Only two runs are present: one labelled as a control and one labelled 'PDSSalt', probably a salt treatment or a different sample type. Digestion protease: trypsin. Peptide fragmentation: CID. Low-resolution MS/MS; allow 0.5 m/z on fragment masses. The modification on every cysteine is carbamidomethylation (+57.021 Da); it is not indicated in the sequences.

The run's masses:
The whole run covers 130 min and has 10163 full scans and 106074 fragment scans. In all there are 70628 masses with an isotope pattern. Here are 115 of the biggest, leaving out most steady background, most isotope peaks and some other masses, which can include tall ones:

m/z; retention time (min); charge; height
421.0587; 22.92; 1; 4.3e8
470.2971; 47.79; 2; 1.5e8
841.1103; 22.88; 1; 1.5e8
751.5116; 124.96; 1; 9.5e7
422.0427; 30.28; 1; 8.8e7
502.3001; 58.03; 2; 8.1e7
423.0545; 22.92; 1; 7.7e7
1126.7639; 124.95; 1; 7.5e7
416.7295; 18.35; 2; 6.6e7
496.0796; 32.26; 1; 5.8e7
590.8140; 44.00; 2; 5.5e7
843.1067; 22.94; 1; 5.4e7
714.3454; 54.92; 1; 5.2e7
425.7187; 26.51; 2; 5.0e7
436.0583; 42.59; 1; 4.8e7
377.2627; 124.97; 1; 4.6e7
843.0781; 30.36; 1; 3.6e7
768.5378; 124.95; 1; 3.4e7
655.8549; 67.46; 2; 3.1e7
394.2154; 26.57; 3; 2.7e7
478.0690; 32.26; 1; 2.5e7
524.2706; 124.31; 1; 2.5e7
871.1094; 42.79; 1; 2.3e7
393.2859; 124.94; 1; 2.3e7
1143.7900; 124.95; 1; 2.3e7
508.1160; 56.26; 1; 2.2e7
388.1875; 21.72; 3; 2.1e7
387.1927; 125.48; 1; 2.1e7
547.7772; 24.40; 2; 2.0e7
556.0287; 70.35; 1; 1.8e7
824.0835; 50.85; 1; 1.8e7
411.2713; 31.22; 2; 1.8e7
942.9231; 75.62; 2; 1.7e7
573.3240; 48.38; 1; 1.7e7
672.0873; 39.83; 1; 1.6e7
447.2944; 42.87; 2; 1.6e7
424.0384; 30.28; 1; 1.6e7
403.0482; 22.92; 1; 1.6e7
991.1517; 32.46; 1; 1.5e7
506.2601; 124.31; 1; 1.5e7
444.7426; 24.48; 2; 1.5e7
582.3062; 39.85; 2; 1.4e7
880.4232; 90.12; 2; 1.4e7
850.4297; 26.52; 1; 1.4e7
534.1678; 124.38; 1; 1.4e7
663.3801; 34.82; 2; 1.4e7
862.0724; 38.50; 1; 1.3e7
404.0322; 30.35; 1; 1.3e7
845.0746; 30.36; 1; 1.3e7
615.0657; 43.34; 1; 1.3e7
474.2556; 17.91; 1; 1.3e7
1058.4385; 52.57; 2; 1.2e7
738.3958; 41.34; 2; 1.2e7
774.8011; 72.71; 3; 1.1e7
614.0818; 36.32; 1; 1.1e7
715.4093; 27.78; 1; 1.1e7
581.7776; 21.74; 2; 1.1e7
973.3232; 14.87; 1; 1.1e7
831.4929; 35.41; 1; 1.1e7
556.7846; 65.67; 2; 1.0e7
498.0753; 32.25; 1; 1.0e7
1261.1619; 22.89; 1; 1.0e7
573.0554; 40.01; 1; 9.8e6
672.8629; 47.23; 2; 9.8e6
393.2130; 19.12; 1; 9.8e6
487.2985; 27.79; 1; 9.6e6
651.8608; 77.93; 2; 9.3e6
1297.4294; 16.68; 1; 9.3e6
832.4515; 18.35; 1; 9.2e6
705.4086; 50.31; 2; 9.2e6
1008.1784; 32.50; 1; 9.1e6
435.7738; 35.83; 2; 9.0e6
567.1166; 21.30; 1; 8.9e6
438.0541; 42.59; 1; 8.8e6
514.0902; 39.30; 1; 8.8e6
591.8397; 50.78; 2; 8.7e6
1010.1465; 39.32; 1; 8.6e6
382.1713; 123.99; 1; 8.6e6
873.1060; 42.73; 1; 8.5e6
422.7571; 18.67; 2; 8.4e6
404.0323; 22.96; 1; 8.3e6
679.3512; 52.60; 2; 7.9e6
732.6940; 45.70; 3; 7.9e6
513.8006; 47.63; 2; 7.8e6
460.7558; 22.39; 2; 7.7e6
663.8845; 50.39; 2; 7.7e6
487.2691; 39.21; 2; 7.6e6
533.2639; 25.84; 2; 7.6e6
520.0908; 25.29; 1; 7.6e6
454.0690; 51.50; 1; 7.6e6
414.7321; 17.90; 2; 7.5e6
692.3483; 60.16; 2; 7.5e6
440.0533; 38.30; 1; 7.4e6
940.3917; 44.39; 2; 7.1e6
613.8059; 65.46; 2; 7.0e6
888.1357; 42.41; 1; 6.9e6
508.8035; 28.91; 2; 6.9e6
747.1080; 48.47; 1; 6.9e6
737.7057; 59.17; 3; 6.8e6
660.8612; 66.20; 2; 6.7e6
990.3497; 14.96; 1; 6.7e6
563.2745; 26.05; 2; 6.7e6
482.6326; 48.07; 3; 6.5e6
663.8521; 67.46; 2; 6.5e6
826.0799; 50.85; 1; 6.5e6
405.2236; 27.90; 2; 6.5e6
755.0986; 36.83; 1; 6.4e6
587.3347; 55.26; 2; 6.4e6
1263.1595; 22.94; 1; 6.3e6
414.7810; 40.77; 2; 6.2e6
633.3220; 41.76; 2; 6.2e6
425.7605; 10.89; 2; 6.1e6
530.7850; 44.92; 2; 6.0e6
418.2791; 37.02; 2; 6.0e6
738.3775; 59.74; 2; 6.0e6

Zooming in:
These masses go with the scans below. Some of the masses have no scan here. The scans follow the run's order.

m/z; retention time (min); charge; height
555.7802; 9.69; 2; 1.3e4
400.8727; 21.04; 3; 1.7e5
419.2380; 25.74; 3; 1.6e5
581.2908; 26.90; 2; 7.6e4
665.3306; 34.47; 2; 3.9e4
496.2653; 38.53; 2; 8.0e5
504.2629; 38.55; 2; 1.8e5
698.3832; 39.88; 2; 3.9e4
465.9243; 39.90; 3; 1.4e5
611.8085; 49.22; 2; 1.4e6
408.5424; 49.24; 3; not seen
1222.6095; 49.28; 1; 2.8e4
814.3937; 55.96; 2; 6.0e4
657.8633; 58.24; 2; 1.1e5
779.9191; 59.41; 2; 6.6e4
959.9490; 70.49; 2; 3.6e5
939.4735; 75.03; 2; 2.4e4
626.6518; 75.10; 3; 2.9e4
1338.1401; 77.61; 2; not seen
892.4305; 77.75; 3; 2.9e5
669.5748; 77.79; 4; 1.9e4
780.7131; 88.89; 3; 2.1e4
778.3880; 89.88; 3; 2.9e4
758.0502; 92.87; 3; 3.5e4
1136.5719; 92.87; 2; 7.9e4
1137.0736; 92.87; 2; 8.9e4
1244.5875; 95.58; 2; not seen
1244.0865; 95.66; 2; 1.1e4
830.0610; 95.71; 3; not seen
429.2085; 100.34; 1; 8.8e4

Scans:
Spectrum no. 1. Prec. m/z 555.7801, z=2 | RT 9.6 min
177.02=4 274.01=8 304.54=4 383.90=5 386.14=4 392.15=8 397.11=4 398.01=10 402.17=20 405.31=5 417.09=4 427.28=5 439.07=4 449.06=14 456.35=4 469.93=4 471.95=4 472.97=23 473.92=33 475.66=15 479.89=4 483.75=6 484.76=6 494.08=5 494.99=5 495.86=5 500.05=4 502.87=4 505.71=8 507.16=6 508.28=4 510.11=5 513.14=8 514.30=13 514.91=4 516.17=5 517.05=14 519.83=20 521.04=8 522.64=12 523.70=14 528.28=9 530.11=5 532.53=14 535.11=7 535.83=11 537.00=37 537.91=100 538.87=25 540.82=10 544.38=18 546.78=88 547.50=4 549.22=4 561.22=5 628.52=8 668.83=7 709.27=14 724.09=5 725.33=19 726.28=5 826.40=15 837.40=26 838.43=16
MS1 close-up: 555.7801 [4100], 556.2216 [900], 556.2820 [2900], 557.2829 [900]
Peptide candidates:
#1 AAAATGEHKPSA (0.99)
Peak annotations:
546.78	p-H2O 2+
837.40	b9
402.17	y4
725.33	y7
838.43	b9 isotope
826.40	y8
709.27	b8
274.01	y3
726.28	y7 isotope
177.02	y2
386.14	b5

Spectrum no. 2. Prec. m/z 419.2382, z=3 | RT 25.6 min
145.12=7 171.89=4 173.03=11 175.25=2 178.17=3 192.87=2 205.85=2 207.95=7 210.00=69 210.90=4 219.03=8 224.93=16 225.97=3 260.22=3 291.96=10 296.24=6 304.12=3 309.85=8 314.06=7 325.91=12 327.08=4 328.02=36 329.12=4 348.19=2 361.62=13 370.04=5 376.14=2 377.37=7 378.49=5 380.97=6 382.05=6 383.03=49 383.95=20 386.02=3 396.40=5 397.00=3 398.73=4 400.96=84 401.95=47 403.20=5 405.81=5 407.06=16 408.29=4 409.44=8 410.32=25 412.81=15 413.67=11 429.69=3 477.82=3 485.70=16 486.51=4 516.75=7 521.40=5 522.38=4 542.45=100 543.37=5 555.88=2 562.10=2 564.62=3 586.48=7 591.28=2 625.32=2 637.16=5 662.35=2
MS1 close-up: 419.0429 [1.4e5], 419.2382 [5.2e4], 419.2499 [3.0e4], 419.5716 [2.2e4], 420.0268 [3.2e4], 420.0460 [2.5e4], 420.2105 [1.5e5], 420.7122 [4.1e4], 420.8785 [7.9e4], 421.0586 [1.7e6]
Peptide candidates: no confident match

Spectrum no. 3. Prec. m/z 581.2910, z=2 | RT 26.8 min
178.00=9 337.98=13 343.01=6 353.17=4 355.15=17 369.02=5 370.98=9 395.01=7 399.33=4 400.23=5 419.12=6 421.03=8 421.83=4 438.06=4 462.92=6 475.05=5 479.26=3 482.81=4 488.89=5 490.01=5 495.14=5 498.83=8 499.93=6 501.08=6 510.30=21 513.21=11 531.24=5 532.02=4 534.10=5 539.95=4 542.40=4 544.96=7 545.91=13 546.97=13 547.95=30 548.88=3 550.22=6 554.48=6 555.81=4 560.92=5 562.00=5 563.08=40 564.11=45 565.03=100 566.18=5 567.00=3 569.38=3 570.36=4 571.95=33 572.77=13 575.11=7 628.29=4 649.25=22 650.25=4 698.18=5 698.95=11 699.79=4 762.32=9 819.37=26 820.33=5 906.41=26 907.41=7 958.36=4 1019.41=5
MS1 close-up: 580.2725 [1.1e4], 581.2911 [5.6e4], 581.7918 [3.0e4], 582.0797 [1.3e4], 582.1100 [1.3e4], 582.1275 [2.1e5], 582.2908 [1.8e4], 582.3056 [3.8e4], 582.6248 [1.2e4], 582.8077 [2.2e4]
Peptide candidates:
#1 AAISGIDDSQGK (0.99)
Peak annotations:
571.95	p-H2O 2+
819.37	y8
906.41	y9
649.25	y6
510.30	y10 2+
545.91	y11 2+
513.21	b6
762.32	y7
907.41	y9 isotope
419.12	y4
1019.41	y10
400.23	b5
534.10	y5
820.33	y8 isotope
650.25	y6 isotope
628.29	b7
958.36	b10

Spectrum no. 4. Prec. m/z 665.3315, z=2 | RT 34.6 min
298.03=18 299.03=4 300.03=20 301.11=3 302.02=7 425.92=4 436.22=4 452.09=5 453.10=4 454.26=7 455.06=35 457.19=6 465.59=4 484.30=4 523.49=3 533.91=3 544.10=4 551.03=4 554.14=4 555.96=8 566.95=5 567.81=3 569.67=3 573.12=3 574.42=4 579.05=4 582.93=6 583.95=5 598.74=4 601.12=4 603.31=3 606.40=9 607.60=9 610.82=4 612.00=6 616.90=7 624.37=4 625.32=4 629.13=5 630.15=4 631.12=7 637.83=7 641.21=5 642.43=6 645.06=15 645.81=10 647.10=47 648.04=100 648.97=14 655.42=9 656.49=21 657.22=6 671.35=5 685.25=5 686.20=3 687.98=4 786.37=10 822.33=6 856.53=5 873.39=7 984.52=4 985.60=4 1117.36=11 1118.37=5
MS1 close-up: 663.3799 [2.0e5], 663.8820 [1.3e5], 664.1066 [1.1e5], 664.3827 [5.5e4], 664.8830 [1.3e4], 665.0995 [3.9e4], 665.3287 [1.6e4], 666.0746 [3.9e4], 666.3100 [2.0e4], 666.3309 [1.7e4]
Peptide candidates:
#1 VLDESDPDIQAK (0.75)
Peak annotations:
656.49	p-H2O 2+
300.03	a3
1117.36	y10
786.37	y7
873.39	y8
457.19	b4
1118.37	y10 isotope
641.21	b6-H2O
671.35	y6
544.10	b5
574.42	y5

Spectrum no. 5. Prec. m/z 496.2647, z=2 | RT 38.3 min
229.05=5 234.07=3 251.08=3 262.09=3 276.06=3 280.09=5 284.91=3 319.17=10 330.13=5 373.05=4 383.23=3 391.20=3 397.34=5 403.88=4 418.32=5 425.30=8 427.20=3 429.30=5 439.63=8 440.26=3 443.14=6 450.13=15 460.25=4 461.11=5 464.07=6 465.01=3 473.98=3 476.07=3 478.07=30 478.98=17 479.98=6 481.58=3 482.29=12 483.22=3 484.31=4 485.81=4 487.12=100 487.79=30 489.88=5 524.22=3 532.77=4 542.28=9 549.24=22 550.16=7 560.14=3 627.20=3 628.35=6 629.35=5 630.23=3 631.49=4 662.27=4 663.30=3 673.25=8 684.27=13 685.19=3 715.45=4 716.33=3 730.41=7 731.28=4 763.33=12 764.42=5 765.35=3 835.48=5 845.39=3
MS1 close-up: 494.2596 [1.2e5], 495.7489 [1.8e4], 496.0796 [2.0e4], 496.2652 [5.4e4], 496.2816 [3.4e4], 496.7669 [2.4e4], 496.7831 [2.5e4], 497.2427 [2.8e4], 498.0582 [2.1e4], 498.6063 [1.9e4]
Peptide candidates:
#1 IDTIVMGSR (0.99)
Peak annotations:
487.12	p-H2O 2+
549.24	y5
450.13	y4
763.33	y7
319.17	y3
542.28	b5
425.30	b4-H2O
673.25	b6
439.63	y8 2+
550.16	y5 isotope
730.41	b7
443.14	b4
764.42	y7 isotope
229.05	b2
330.13	b3
662.27	y6
731.28	b7 isotope
524.22	b5-H2O
262.09	y2

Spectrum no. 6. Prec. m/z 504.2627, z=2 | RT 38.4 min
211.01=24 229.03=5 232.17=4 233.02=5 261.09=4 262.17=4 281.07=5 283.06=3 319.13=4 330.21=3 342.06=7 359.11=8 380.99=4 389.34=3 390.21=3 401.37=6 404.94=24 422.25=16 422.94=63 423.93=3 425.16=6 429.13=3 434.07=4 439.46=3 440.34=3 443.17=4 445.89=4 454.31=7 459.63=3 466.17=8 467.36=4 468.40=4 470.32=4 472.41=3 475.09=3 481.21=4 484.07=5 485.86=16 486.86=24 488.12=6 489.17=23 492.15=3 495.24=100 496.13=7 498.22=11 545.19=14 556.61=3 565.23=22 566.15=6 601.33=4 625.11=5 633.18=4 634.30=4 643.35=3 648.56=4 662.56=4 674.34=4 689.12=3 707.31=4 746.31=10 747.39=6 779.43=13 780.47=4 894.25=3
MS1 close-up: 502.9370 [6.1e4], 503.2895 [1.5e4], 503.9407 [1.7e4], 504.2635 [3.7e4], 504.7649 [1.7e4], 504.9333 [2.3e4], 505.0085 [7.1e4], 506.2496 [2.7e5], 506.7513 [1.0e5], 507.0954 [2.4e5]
Relative to scan 5, this peptide measures about 16.00 Da heavier. Recurring here: that scan's b2, b3, b4, y2 and y3. Shifted by that mass: scan 5's b7 to 746.31, y4 to 466.17, y5 to 565.23, y7 to 779.43.
Peptide candidates:
#1 IDTIVM(+15.99)GSR (0.99)
Peak annotations:
495.24	p-H2O 2+
211.01	b2-H2O
565.23	y5
779.43	y7
746.31	b7
466.17	y4
425.16	b4-H2O
566.15	y5 isotope
229.03	b2
443.17	b4
262.17	y2
780.47	y7 isotope
319.13	y3
330.21	b3

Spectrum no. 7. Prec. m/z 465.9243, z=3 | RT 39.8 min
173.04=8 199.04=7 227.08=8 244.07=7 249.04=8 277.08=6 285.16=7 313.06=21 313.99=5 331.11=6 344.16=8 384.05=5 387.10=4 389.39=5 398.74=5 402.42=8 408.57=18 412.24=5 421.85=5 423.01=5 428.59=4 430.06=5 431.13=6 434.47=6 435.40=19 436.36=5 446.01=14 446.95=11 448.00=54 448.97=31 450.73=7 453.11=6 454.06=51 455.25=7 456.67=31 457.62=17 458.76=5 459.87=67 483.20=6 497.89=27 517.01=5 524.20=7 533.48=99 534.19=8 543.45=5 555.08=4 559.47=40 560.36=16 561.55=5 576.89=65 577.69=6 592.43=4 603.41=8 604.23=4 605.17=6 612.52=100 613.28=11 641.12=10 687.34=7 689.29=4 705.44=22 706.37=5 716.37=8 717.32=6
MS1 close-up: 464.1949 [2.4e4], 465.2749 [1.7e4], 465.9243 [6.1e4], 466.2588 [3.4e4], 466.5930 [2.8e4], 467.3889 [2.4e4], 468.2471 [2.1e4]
Peptide candidates:
#1 GDASAVVHLQSAIK (0.95)
Peak annotations:
612.52	y12 2+
533.48	y10 2+ or b11 2+
459.87	p-H2O 3+
576.89	y11 2+
448.00	y8 2+
497.89	y9 2+
173.04	b2
603.41	y12-H2O 2+
244.07	b3
483.20	b6-H2O
398.74	y7 2+

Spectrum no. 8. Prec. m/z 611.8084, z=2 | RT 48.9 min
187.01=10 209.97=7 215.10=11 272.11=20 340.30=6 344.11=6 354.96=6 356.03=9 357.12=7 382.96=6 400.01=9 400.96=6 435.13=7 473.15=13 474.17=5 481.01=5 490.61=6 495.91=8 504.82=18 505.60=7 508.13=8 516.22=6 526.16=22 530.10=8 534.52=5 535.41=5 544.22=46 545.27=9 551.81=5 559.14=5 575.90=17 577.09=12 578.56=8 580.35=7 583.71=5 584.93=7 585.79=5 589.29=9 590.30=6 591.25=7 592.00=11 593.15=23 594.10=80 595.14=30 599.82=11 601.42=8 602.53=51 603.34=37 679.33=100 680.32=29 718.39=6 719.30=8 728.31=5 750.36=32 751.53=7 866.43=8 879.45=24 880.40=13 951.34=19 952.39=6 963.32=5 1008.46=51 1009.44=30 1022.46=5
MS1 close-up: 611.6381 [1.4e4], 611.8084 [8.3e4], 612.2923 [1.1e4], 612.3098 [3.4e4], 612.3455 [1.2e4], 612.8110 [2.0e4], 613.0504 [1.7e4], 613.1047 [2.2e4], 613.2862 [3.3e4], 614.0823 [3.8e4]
Peptide candidates:
#1 TLEEAPFYPR (0.99)
Peak annotations:
679.33	y5
602.53	p-H2O 2+
1008.46	y8
544.22	b5
750.36	y6
1009.44	y8 isotope
680.32	y5 isotope
879.45	y7
526.16	b5-H2O
272.11	y2
951.34	b8
504.82	y8 2+
880.40	y7 isotope
473.15	b4
215.10	b2
187.01	a2
545.27	b5 isotope
751.53	y6 isotope
435.13	y3
952.39	b8 isotope
344.11	b3
516.22	a5
340.30	y5 2+
474.17	b4 isotope

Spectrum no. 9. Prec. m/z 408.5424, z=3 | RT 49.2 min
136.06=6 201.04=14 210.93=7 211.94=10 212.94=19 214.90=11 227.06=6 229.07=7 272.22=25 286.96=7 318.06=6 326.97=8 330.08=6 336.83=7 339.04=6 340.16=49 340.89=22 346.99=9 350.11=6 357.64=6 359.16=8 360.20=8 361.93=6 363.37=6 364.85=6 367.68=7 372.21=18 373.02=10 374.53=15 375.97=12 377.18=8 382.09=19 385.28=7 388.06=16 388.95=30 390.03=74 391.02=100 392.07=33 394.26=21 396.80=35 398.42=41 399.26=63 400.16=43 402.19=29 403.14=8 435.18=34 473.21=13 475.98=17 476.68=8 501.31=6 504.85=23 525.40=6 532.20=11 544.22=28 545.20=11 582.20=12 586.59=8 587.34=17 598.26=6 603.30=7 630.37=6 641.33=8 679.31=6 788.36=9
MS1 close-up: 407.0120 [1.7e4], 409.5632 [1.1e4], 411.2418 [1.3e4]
Peptide candidates:
#1 TLEEAPFYPR isolated at M+1 (0.99)
Peak annotations:
340.16	y5 2+
435.18	y3
402.19	p-H2O 3+
544.22	b5
272.22	y2
504.85	y8 2+
473.21	b4
582.20	y4
375.97	y6 2+
545.20	b5 isotope
788.36	b7
476.68	b8 2+
641.33	b6
679.31	y5
136.06	immonium Y

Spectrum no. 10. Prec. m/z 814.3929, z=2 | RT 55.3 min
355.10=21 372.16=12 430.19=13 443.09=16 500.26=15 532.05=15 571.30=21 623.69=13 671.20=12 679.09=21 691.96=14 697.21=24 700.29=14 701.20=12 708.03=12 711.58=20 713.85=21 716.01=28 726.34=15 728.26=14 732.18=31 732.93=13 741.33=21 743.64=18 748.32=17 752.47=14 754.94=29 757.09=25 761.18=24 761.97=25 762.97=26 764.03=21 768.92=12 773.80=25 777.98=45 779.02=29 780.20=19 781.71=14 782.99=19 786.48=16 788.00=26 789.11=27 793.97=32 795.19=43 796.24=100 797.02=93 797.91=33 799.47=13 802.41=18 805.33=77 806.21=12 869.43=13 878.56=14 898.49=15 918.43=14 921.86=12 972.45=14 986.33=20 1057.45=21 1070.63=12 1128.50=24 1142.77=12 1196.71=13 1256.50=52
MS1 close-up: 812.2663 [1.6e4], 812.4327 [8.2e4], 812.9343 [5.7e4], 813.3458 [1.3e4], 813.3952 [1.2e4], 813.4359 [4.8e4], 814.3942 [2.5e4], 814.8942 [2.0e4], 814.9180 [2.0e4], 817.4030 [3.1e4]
Peptide candidates:
#1 (+42.01)-ADVDVDTEVAAGAQPK (0.90)
Peak annotations:
805.33	p-H2O 2+
1256.50	b13
1128.50	b11
571.30	y6
741.33	y8
1057.45	b10
986.33	b9
443.09	b4 or y4
500.26	y5
372.16	y3

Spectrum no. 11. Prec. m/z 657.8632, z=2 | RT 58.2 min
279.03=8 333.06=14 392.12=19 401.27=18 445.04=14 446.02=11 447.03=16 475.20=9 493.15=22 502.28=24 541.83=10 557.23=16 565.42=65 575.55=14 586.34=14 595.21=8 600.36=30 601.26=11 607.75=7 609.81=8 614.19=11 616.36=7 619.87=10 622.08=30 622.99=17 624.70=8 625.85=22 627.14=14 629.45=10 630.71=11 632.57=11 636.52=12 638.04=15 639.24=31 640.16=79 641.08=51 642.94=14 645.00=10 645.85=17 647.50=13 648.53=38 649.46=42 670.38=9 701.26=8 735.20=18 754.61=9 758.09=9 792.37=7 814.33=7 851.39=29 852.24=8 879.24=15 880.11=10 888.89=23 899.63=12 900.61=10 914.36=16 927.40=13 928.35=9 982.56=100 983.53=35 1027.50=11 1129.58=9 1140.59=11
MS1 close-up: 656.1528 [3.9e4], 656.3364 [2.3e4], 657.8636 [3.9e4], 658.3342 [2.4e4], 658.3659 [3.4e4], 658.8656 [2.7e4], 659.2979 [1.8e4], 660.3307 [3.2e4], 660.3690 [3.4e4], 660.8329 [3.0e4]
Peptide candidates:
#1 GQM(+15.99)PSQIGVLLR (0.99)
Peak annotations:
982.56	y9
565.42	y10 2+
648.53	p-H2O 2+
983.53	y9 isotope
401.27	y3
914.36	b9
557.23	y5
333.06	b3
627.14	b6-H2O
1027.50	b10
1140.59	b11
629.45	y11 2+
670.38	y6
1129.58	y10

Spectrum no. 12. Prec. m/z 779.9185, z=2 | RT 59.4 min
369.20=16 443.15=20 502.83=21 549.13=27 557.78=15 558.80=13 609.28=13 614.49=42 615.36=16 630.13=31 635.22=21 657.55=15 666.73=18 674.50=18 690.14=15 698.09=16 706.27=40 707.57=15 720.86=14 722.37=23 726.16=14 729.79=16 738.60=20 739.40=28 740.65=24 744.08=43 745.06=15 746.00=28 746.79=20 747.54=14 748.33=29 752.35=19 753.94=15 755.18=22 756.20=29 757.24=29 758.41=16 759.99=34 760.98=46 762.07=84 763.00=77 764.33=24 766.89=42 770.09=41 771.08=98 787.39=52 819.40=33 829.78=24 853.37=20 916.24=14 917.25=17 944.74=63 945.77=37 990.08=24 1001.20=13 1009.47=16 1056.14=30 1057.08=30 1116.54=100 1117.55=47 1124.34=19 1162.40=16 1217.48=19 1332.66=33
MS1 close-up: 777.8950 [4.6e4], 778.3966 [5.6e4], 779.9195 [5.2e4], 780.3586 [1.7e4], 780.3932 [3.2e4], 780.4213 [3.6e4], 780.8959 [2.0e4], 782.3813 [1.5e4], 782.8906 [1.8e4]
Peptide candidates:
#1 ILDTPSLLADASSGAK (0.90)
Peak annotations:
1116.54	y12
771.08	p-H2O 2+
1117.55	y12 isotope
706.27	y8
1332.66	y14
819.40	y9
722.37	b7-H2O
635.22	y7
443.15	b4
853.37	b8
1217.48	y13
666.73	y14 2+
609.28	b6-H2O or y13 2+

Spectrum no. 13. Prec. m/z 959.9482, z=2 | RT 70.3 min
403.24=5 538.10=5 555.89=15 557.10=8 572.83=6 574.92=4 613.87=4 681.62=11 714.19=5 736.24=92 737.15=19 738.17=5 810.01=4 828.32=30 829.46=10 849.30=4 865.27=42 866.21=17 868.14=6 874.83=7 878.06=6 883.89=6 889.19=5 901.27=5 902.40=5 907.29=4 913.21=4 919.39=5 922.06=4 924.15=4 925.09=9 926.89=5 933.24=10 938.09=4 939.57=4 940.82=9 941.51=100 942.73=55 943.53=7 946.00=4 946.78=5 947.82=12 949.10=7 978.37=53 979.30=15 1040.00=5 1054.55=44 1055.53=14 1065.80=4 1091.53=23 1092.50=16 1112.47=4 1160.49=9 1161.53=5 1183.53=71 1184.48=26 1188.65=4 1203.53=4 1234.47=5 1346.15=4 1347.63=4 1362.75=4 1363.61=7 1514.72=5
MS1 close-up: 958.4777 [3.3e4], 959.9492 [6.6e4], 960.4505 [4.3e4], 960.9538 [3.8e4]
Peptide candidates:
#1 EVQEAEAAILEPAYADEA (0.90)
Peak annotations:
941.51	b9
736.24	y7
1183.53	b11
978.37	y9
1054.55	b10
865.27	y8
828.32	b8
1184.48	b11 isotope
1091.53	y10
737.15	y7 isotope
866.21	y8 isotope
1092.50	y10 isotope
979.30	y9 isotope
1055.53	b10 isotope
829.46	b8 isotope
1514.72	b14

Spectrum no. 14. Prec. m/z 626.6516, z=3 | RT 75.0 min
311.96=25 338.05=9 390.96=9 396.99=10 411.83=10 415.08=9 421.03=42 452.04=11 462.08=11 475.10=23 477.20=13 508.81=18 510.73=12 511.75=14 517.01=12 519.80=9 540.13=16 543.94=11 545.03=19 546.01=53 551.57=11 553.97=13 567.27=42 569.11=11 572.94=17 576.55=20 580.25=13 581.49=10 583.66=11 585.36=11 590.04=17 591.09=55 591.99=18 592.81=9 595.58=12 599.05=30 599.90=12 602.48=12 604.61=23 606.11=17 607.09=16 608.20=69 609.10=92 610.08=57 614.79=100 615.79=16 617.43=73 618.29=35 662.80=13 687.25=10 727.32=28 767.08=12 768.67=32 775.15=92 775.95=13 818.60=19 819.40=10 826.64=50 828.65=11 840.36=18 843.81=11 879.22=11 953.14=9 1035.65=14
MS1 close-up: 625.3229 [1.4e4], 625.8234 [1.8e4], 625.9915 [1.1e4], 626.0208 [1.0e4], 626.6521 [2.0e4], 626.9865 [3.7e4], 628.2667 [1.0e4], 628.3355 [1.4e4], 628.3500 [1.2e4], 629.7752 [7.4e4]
Peptide candidates:
#1 ELSPQDAALLIQM(+15.99)NYR (0.99)
Peak annotations:
775.15	y13 2+
567.27	b11-H2O 2+
599.05	y4
727.32	y5
576.55	b11 2+
818.60	y14 2+
840.36	y6
599.90	y4 isotope
452.04	y3
519.80	b10 2+
338.05	y2

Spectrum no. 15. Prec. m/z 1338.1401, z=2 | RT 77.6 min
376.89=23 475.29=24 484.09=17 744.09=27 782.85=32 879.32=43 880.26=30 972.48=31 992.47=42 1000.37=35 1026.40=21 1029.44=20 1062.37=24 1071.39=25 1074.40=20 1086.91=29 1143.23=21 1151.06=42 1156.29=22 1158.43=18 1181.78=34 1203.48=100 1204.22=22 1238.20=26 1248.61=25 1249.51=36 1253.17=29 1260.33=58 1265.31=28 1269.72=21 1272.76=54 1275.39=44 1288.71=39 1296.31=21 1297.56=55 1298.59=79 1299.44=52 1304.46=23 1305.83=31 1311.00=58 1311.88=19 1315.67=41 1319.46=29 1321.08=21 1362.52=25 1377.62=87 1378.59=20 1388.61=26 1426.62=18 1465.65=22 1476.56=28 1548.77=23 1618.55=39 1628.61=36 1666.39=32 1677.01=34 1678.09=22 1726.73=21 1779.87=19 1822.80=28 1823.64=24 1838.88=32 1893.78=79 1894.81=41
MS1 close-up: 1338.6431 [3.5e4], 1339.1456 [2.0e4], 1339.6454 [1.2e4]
Peptide candidates:
#1 GVNPDEAVAFGAAVQGSILSGEGGDETK (0.90)
Peak annotations:
1203.48	y25 2+
1377.62	y14
1298.59	b14
1893.78	y20
1260.33	y26 2+
1299.44	b14 isotope
879.32	y9
992.47	y10
1894.81	y20 isotope
1618.55	y17
1249.51	y13
1000.37	b10
972.48	a10
880.26	y9 isotope
1476.56	y15
1822.80	y19
475.29	y4-NH3
1823.64	y19 isotope
376.89	y3
1465.65	b16-H2O
1029.44	a11
1378.59	y14 isotope
1779.87	b19-NH3
1426.62	b15

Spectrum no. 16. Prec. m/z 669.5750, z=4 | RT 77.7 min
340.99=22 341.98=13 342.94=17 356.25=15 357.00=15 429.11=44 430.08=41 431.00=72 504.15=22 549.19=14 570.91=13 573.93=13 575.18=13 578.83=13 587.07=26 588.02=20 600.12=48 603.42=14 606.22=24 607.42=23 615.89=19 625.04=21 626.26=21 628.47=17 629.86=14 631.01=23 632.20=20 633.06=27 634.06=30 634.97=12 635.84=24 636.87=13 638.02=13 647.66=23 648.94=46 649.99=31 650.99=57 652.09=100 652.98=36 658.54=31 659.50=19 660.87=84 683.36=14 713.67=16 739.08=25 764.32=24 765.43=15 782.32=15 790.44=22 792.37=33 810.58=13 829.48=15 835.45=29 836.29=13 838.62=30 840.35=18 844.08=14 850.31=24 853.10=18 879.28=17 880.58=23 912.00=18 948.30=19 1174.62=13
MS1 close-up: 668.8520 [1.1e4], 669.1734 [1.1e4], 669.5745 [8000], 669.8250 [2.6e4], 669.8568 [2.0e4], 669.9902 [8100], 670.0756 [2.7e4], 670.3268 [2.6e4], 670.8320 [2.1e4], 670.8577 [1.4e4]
Peptide candidates:
#1 GVNPDEAVAFGAAVQGSILSGEGGDETK (0.90)
Peak annotations:
792.37	y8
838.62	y18 2+
835.45	b9-H2O
739.08	y15 2+
764.32	b8-H2O
606.22	y6
912.00	y19 2+
879.28	y9
782.32	b8
765.43	b8-H2O isotope
683.36	b7
549.19	y5
836.29	b9-H2O isotope
1174.62	y12-H2O

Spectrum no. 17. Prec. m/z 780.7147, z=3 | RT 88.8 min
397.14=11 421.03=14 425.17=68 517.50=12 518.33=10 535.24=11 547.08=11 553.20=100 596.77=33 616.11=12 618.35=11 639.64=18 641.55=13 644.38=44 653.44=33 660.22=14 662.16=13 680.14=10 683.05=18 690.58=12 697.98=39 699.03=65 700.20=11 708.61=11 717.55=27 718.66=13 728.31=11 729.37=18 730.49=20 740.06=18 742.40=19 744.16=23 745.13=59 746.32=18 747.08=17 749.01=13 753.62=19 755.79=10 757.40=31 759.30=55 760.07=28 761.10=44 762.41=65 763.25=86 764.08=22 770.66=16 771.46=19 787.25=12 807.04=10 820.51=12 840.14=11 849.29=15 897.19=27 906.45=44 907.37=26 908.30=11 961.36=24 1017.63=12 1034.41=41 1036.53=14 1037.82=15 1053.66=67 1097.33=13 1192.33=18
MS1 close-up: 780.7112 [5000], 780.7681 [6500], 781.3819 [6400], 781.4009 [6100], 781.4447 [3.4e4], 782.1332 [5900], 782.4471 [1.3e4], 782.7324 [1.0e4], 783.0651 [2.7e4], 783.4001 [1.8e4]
Peptide candidates:
#1 ASFLQNLCEELQFDPELASK isolated at M+1 (0.90)
Peak annotations:
1053.66	b18 2+
759.30	y7
906.45	y8
644.38	y6
1034.41	y9
653.44	b11 2+
596.77	b10 2+
897.19	y15 2+ or b15 2+
717.55	b12 2+
907.37	y8 isotope
961.36	b16 2+ or y16 2+
1192.33	b10
1097.33	b19 2+
1017.63	y17 2+
840.14	y14 2+
547.08	y5 or b5

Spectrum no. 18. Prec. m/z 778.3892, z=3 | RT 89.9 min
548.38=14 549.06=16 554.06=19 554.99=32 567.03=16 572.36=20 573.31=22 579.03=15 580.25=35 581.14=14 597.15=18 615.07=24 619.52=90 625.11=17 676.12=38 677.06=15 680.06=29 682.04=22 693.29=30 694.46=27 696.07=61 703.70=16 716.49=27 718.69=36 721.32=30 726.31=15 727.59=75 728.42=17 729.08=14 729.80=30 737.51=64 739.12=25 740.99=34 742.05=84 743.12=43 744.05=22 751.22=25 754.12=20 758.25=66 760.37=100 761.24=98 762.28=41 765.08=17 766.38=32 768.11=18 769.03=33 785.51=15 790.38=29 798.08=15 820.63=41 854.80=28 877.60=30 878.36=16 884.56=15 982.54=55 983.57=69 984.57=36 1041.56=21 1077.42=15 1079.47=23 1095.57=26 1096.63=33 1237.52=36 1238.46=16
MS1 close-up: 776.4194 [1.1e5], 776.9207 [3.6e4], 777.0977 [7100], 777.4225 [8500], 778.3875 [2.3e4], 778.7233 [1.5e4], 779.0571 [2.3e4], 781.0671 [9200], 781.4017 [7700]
Peptide candidates:
#1 YFNTVEVELPVYNAIEEFR isolated at M+1 (0.90)
Peak annotations:
619.52	y10 2+
982.54	b8
820.63	b14 2+
676.12	y11 2+
1237.52	y10
580.25	y4
693.29	y5
790.38	y13 2+
854.80	y14 2+
1095.57	b9
1079.47	b18 2+
1041.56	y8
625.11	b5
1238.46	y10 isotope
581.14	y4 isotope
548.38	b9 2+

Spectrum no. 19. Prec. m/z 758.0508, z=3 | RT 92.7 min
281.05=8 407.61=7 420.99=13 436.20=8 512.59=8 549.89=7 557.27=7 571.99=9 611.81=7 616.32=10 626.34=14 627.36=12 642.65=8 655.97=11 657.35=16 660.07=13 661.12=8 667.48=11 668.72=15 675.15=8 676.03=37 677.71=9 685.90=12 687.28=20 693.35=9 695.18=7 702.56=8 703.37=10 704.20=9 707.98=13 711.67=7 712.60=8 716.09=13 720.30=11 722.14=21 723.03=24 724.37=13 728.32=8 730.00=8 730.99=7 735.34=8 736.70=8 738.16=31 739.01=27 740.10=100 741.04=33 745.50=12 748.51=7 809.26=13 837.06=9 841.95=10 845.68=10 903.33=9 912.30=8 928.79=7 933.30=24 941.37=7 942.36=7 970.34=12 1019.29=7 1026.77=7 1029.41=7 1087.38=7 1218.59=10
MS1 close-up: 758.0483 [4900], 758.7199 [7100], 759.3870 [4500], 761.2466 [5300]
Peptide candidates:
#1 ISQEVVGDLLGEEFEGYIFK (0.90)
Peak annotations:
933.30	b17 2+
723.03	y12 2+
809.26	y14 2+
1218.59	y10
903.33	y7
611.81	b12-H2O 2+
557.27	b5
941.37	b9

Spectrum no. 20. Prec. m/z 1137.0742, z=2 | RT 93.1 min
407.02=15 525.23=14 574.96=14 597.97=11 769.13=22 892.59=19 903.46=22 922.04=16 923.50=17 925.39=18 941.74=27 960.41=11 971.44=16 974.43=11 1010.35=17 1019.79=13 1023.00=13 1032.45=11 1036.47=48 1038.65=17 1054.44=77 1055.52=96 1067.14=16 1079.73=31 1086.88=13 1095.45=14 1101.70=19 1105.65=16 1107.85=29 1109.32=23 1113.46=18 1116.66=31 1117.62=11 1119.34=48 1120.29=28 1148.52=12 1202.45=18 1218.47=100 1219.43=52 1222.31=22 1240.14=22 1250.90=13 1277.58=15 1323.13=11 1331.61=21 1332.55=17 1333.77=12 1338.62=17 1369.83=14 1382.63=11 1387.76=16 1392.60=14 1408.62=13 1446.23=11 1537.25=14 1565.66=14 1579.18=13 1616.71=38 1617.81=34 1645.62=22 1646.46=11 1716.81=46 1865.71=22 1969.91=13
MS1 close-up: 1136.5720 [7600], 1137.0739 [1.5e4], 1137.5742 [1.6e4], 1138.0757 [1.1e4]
Peptide candidates:
#1 ISQEVVGDLLGEEFEGYIFK isolated at M+1 (0.90)
Peak annotations:
1218.47	y10
1054.44	b10
1219.43	y10 isotope
1036.47	y18 2+ or b10-H2O
1616.71	y14
1617.81	y14 isotope
1079.73	y19 2+
1865.71	b17
903.46	y7
1645.62	b15
1331.61	y11
923.50	b9-H2O
1332.55	y11 isotope
407.02	y3
1369.83	b13
1646.46	b15 isotope
1032.45	y8

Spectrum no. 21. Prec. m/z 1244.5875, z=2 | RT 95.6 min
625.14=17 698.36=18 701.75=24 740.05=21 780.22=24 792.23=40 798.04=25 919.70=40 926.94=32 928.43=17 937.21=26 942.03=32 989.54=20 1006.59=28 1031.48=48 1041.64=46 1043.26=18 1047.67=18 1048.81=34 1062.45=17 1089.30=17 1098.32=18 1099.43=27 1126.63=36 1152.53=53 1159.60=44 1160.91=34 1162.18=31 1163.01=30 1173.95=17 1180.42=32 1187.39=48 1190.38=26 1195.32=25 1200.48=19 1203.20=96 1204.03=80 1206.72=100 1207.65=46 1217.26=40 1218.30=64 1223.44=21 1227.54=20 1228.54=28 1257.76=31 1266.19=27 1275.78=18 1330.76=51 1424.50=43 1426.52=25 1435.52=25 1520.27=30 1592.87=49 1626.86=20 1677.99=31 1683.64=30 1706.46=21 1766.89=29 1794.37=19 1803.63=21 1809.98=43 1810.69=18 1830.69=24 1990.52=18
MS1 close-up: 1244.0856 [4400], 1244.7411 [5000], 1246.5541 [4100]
Peptide candidates:
#1 AVANVIGATNDEDGVAQAIYDYAF isolated at M+1 (0.25)
#2 AVANVIGATNDEDGVAQ(+0.98)AIYDYAF (0.25)
#3 ESSVIGQGGFGCVYKGCLDNNVK (0.05)
Peak annotations (first sequence):
1809.98	b19
1160.91	y10
1426.52	b15
1200.48	y11-NH3

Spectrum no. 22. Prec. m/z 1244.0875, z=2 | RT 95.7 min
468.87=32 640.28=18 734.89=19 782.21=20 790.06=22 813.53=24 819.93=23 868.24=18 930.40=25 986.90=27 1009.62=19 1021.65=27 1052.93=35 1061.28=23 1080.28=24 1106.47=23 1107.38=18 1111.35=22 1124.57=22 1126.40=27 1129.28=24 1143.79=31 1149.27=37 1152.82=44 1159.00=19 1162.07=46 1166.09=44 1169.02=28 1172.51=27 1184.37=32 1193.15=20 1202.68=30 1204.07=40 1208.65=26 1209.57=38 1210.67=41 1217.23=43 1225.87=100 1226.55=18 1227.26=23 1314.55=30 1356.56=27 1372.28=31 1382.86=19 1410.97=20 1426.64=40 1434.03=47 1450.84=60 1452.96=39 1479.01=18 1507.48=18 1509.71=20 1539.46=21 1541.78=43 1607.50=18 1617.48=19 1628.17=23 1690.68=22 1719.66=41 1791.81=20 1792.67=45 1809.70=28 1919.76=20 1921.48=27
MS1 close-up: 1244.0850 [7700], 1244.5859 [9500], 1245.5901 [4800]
Peptide candidates:
#1 AVANVIGATNDEDGVAQAIYDYAF (0.65)
Peak annotations:
1792.67	b19-NH3
1217.23	y11
1426.64	b15
1809.70	b19
1061.28	y9
1690.68	y15
1791.81	y16 or b19-H2O
1919.76	y18
1607.50	b17-H2O

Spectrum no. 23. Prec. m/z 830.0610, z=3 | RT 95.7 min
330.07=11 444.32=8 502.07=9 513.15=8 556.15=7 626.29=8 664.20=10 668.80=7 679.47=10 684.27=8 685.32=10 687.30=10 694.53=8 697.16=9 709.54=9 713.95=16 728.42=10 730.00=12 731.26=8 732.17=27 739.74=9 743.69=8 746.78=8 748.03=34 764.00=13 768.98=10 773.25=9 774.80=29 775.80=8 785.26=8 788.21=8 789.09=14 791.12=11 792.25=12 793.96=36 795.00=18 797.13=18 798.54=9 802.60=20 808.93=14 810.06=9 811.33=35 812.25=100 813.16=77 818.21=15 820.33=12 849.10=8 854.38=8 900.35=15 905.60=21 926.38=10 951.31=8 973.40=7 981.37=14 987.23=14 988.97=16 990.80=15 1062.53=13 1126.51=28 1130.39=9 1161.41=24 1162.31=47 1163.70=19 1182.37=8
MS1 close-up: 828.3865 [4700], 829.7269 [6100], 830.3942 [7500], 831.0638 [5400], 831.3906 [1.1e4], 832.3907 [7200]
Peptide candidates:
#1 AVANVIGATNDEDGVAQAIYDYAF isolated at M+1 (0.60)
Peak annotations:
1161.41	b23 2+
905.60	b19 2+
713.95	b15 2+
987.23	b20 2+
679.47	b8-NH3
664.20	b14 2+
849.10	b18 2+
973.40	y8-NH3

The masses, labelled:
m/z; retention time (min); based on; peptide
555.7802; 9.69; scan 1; AAAATGEHKPSA
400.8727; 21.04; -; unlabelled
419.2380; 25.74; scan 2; unlabelled
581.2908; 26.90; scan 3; AAISGIDDSQGK
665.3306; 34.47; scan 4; VLDESDPDIQAK (uncertain)
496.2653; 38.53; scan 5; IDTIVMGSR
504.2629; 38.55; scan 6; IDTIVM(+15.99)GSR
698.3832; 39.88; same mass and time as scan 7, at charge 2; GDASAVVHLQSAIK
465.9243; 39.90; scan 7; GDASAVVHLQSAIK
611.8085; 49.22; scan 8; TLEEAPFYPR
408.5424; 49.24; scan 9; TLEEAPFYPR isolated at M+1
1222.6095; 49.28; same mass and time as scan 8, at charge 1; TLEEAPFYPR
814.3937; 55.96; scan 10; (+42.01)-ADVDVDTEVAAGAQPK
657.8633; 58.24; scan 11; GQM(+15.99)PSQIGVLLR
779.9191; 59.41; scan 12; ILDTPSLLADASSGAK
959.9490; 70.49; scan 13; EVQEAEAAILEPAYADEA
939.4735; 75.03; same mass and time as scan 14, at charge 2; ELSPQDAALLIQM(+15.99)NYR
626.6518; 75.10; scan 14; ELSPQDAALLIQM(+15.99)NYR
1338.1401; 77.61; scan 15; GVNPDEAVAFGAAVQGSILSGEGGDETK
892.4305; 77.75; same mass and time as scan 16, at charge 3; GVNPDEAVAFGAAVQGSILSGEGGDETK
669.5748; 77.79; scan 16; GVNPDEAVAFGAAVQGSILSGEGGDETK
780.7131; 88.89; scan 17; ASFLQNLCEELQFDPELASK isolated at M+1
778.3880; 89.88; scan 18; YFNTVEVELPVYNAIEEFR isolated at M+1
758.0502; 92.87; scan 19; ISQEVVGDLLGEEFEGYIFK
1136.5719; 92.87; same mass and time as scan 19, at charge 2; ISQEVVGDLLGEEFEGYIFK
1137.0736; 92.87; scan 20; ISQEVVGDLLGEEFEGYIFK isolated at M+1
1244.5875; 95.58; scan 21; AVANVIGATNDEDGVAQAIYDYAF isolated at M+1 (only a guess)
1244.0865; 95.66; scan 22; AVANVIGATNDEDGVAQAIYDYAF (uncertain)
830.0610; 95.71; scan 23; AVANVIGATNDEDGVAQAIYDYAF isolated at M+1 (uncertain)
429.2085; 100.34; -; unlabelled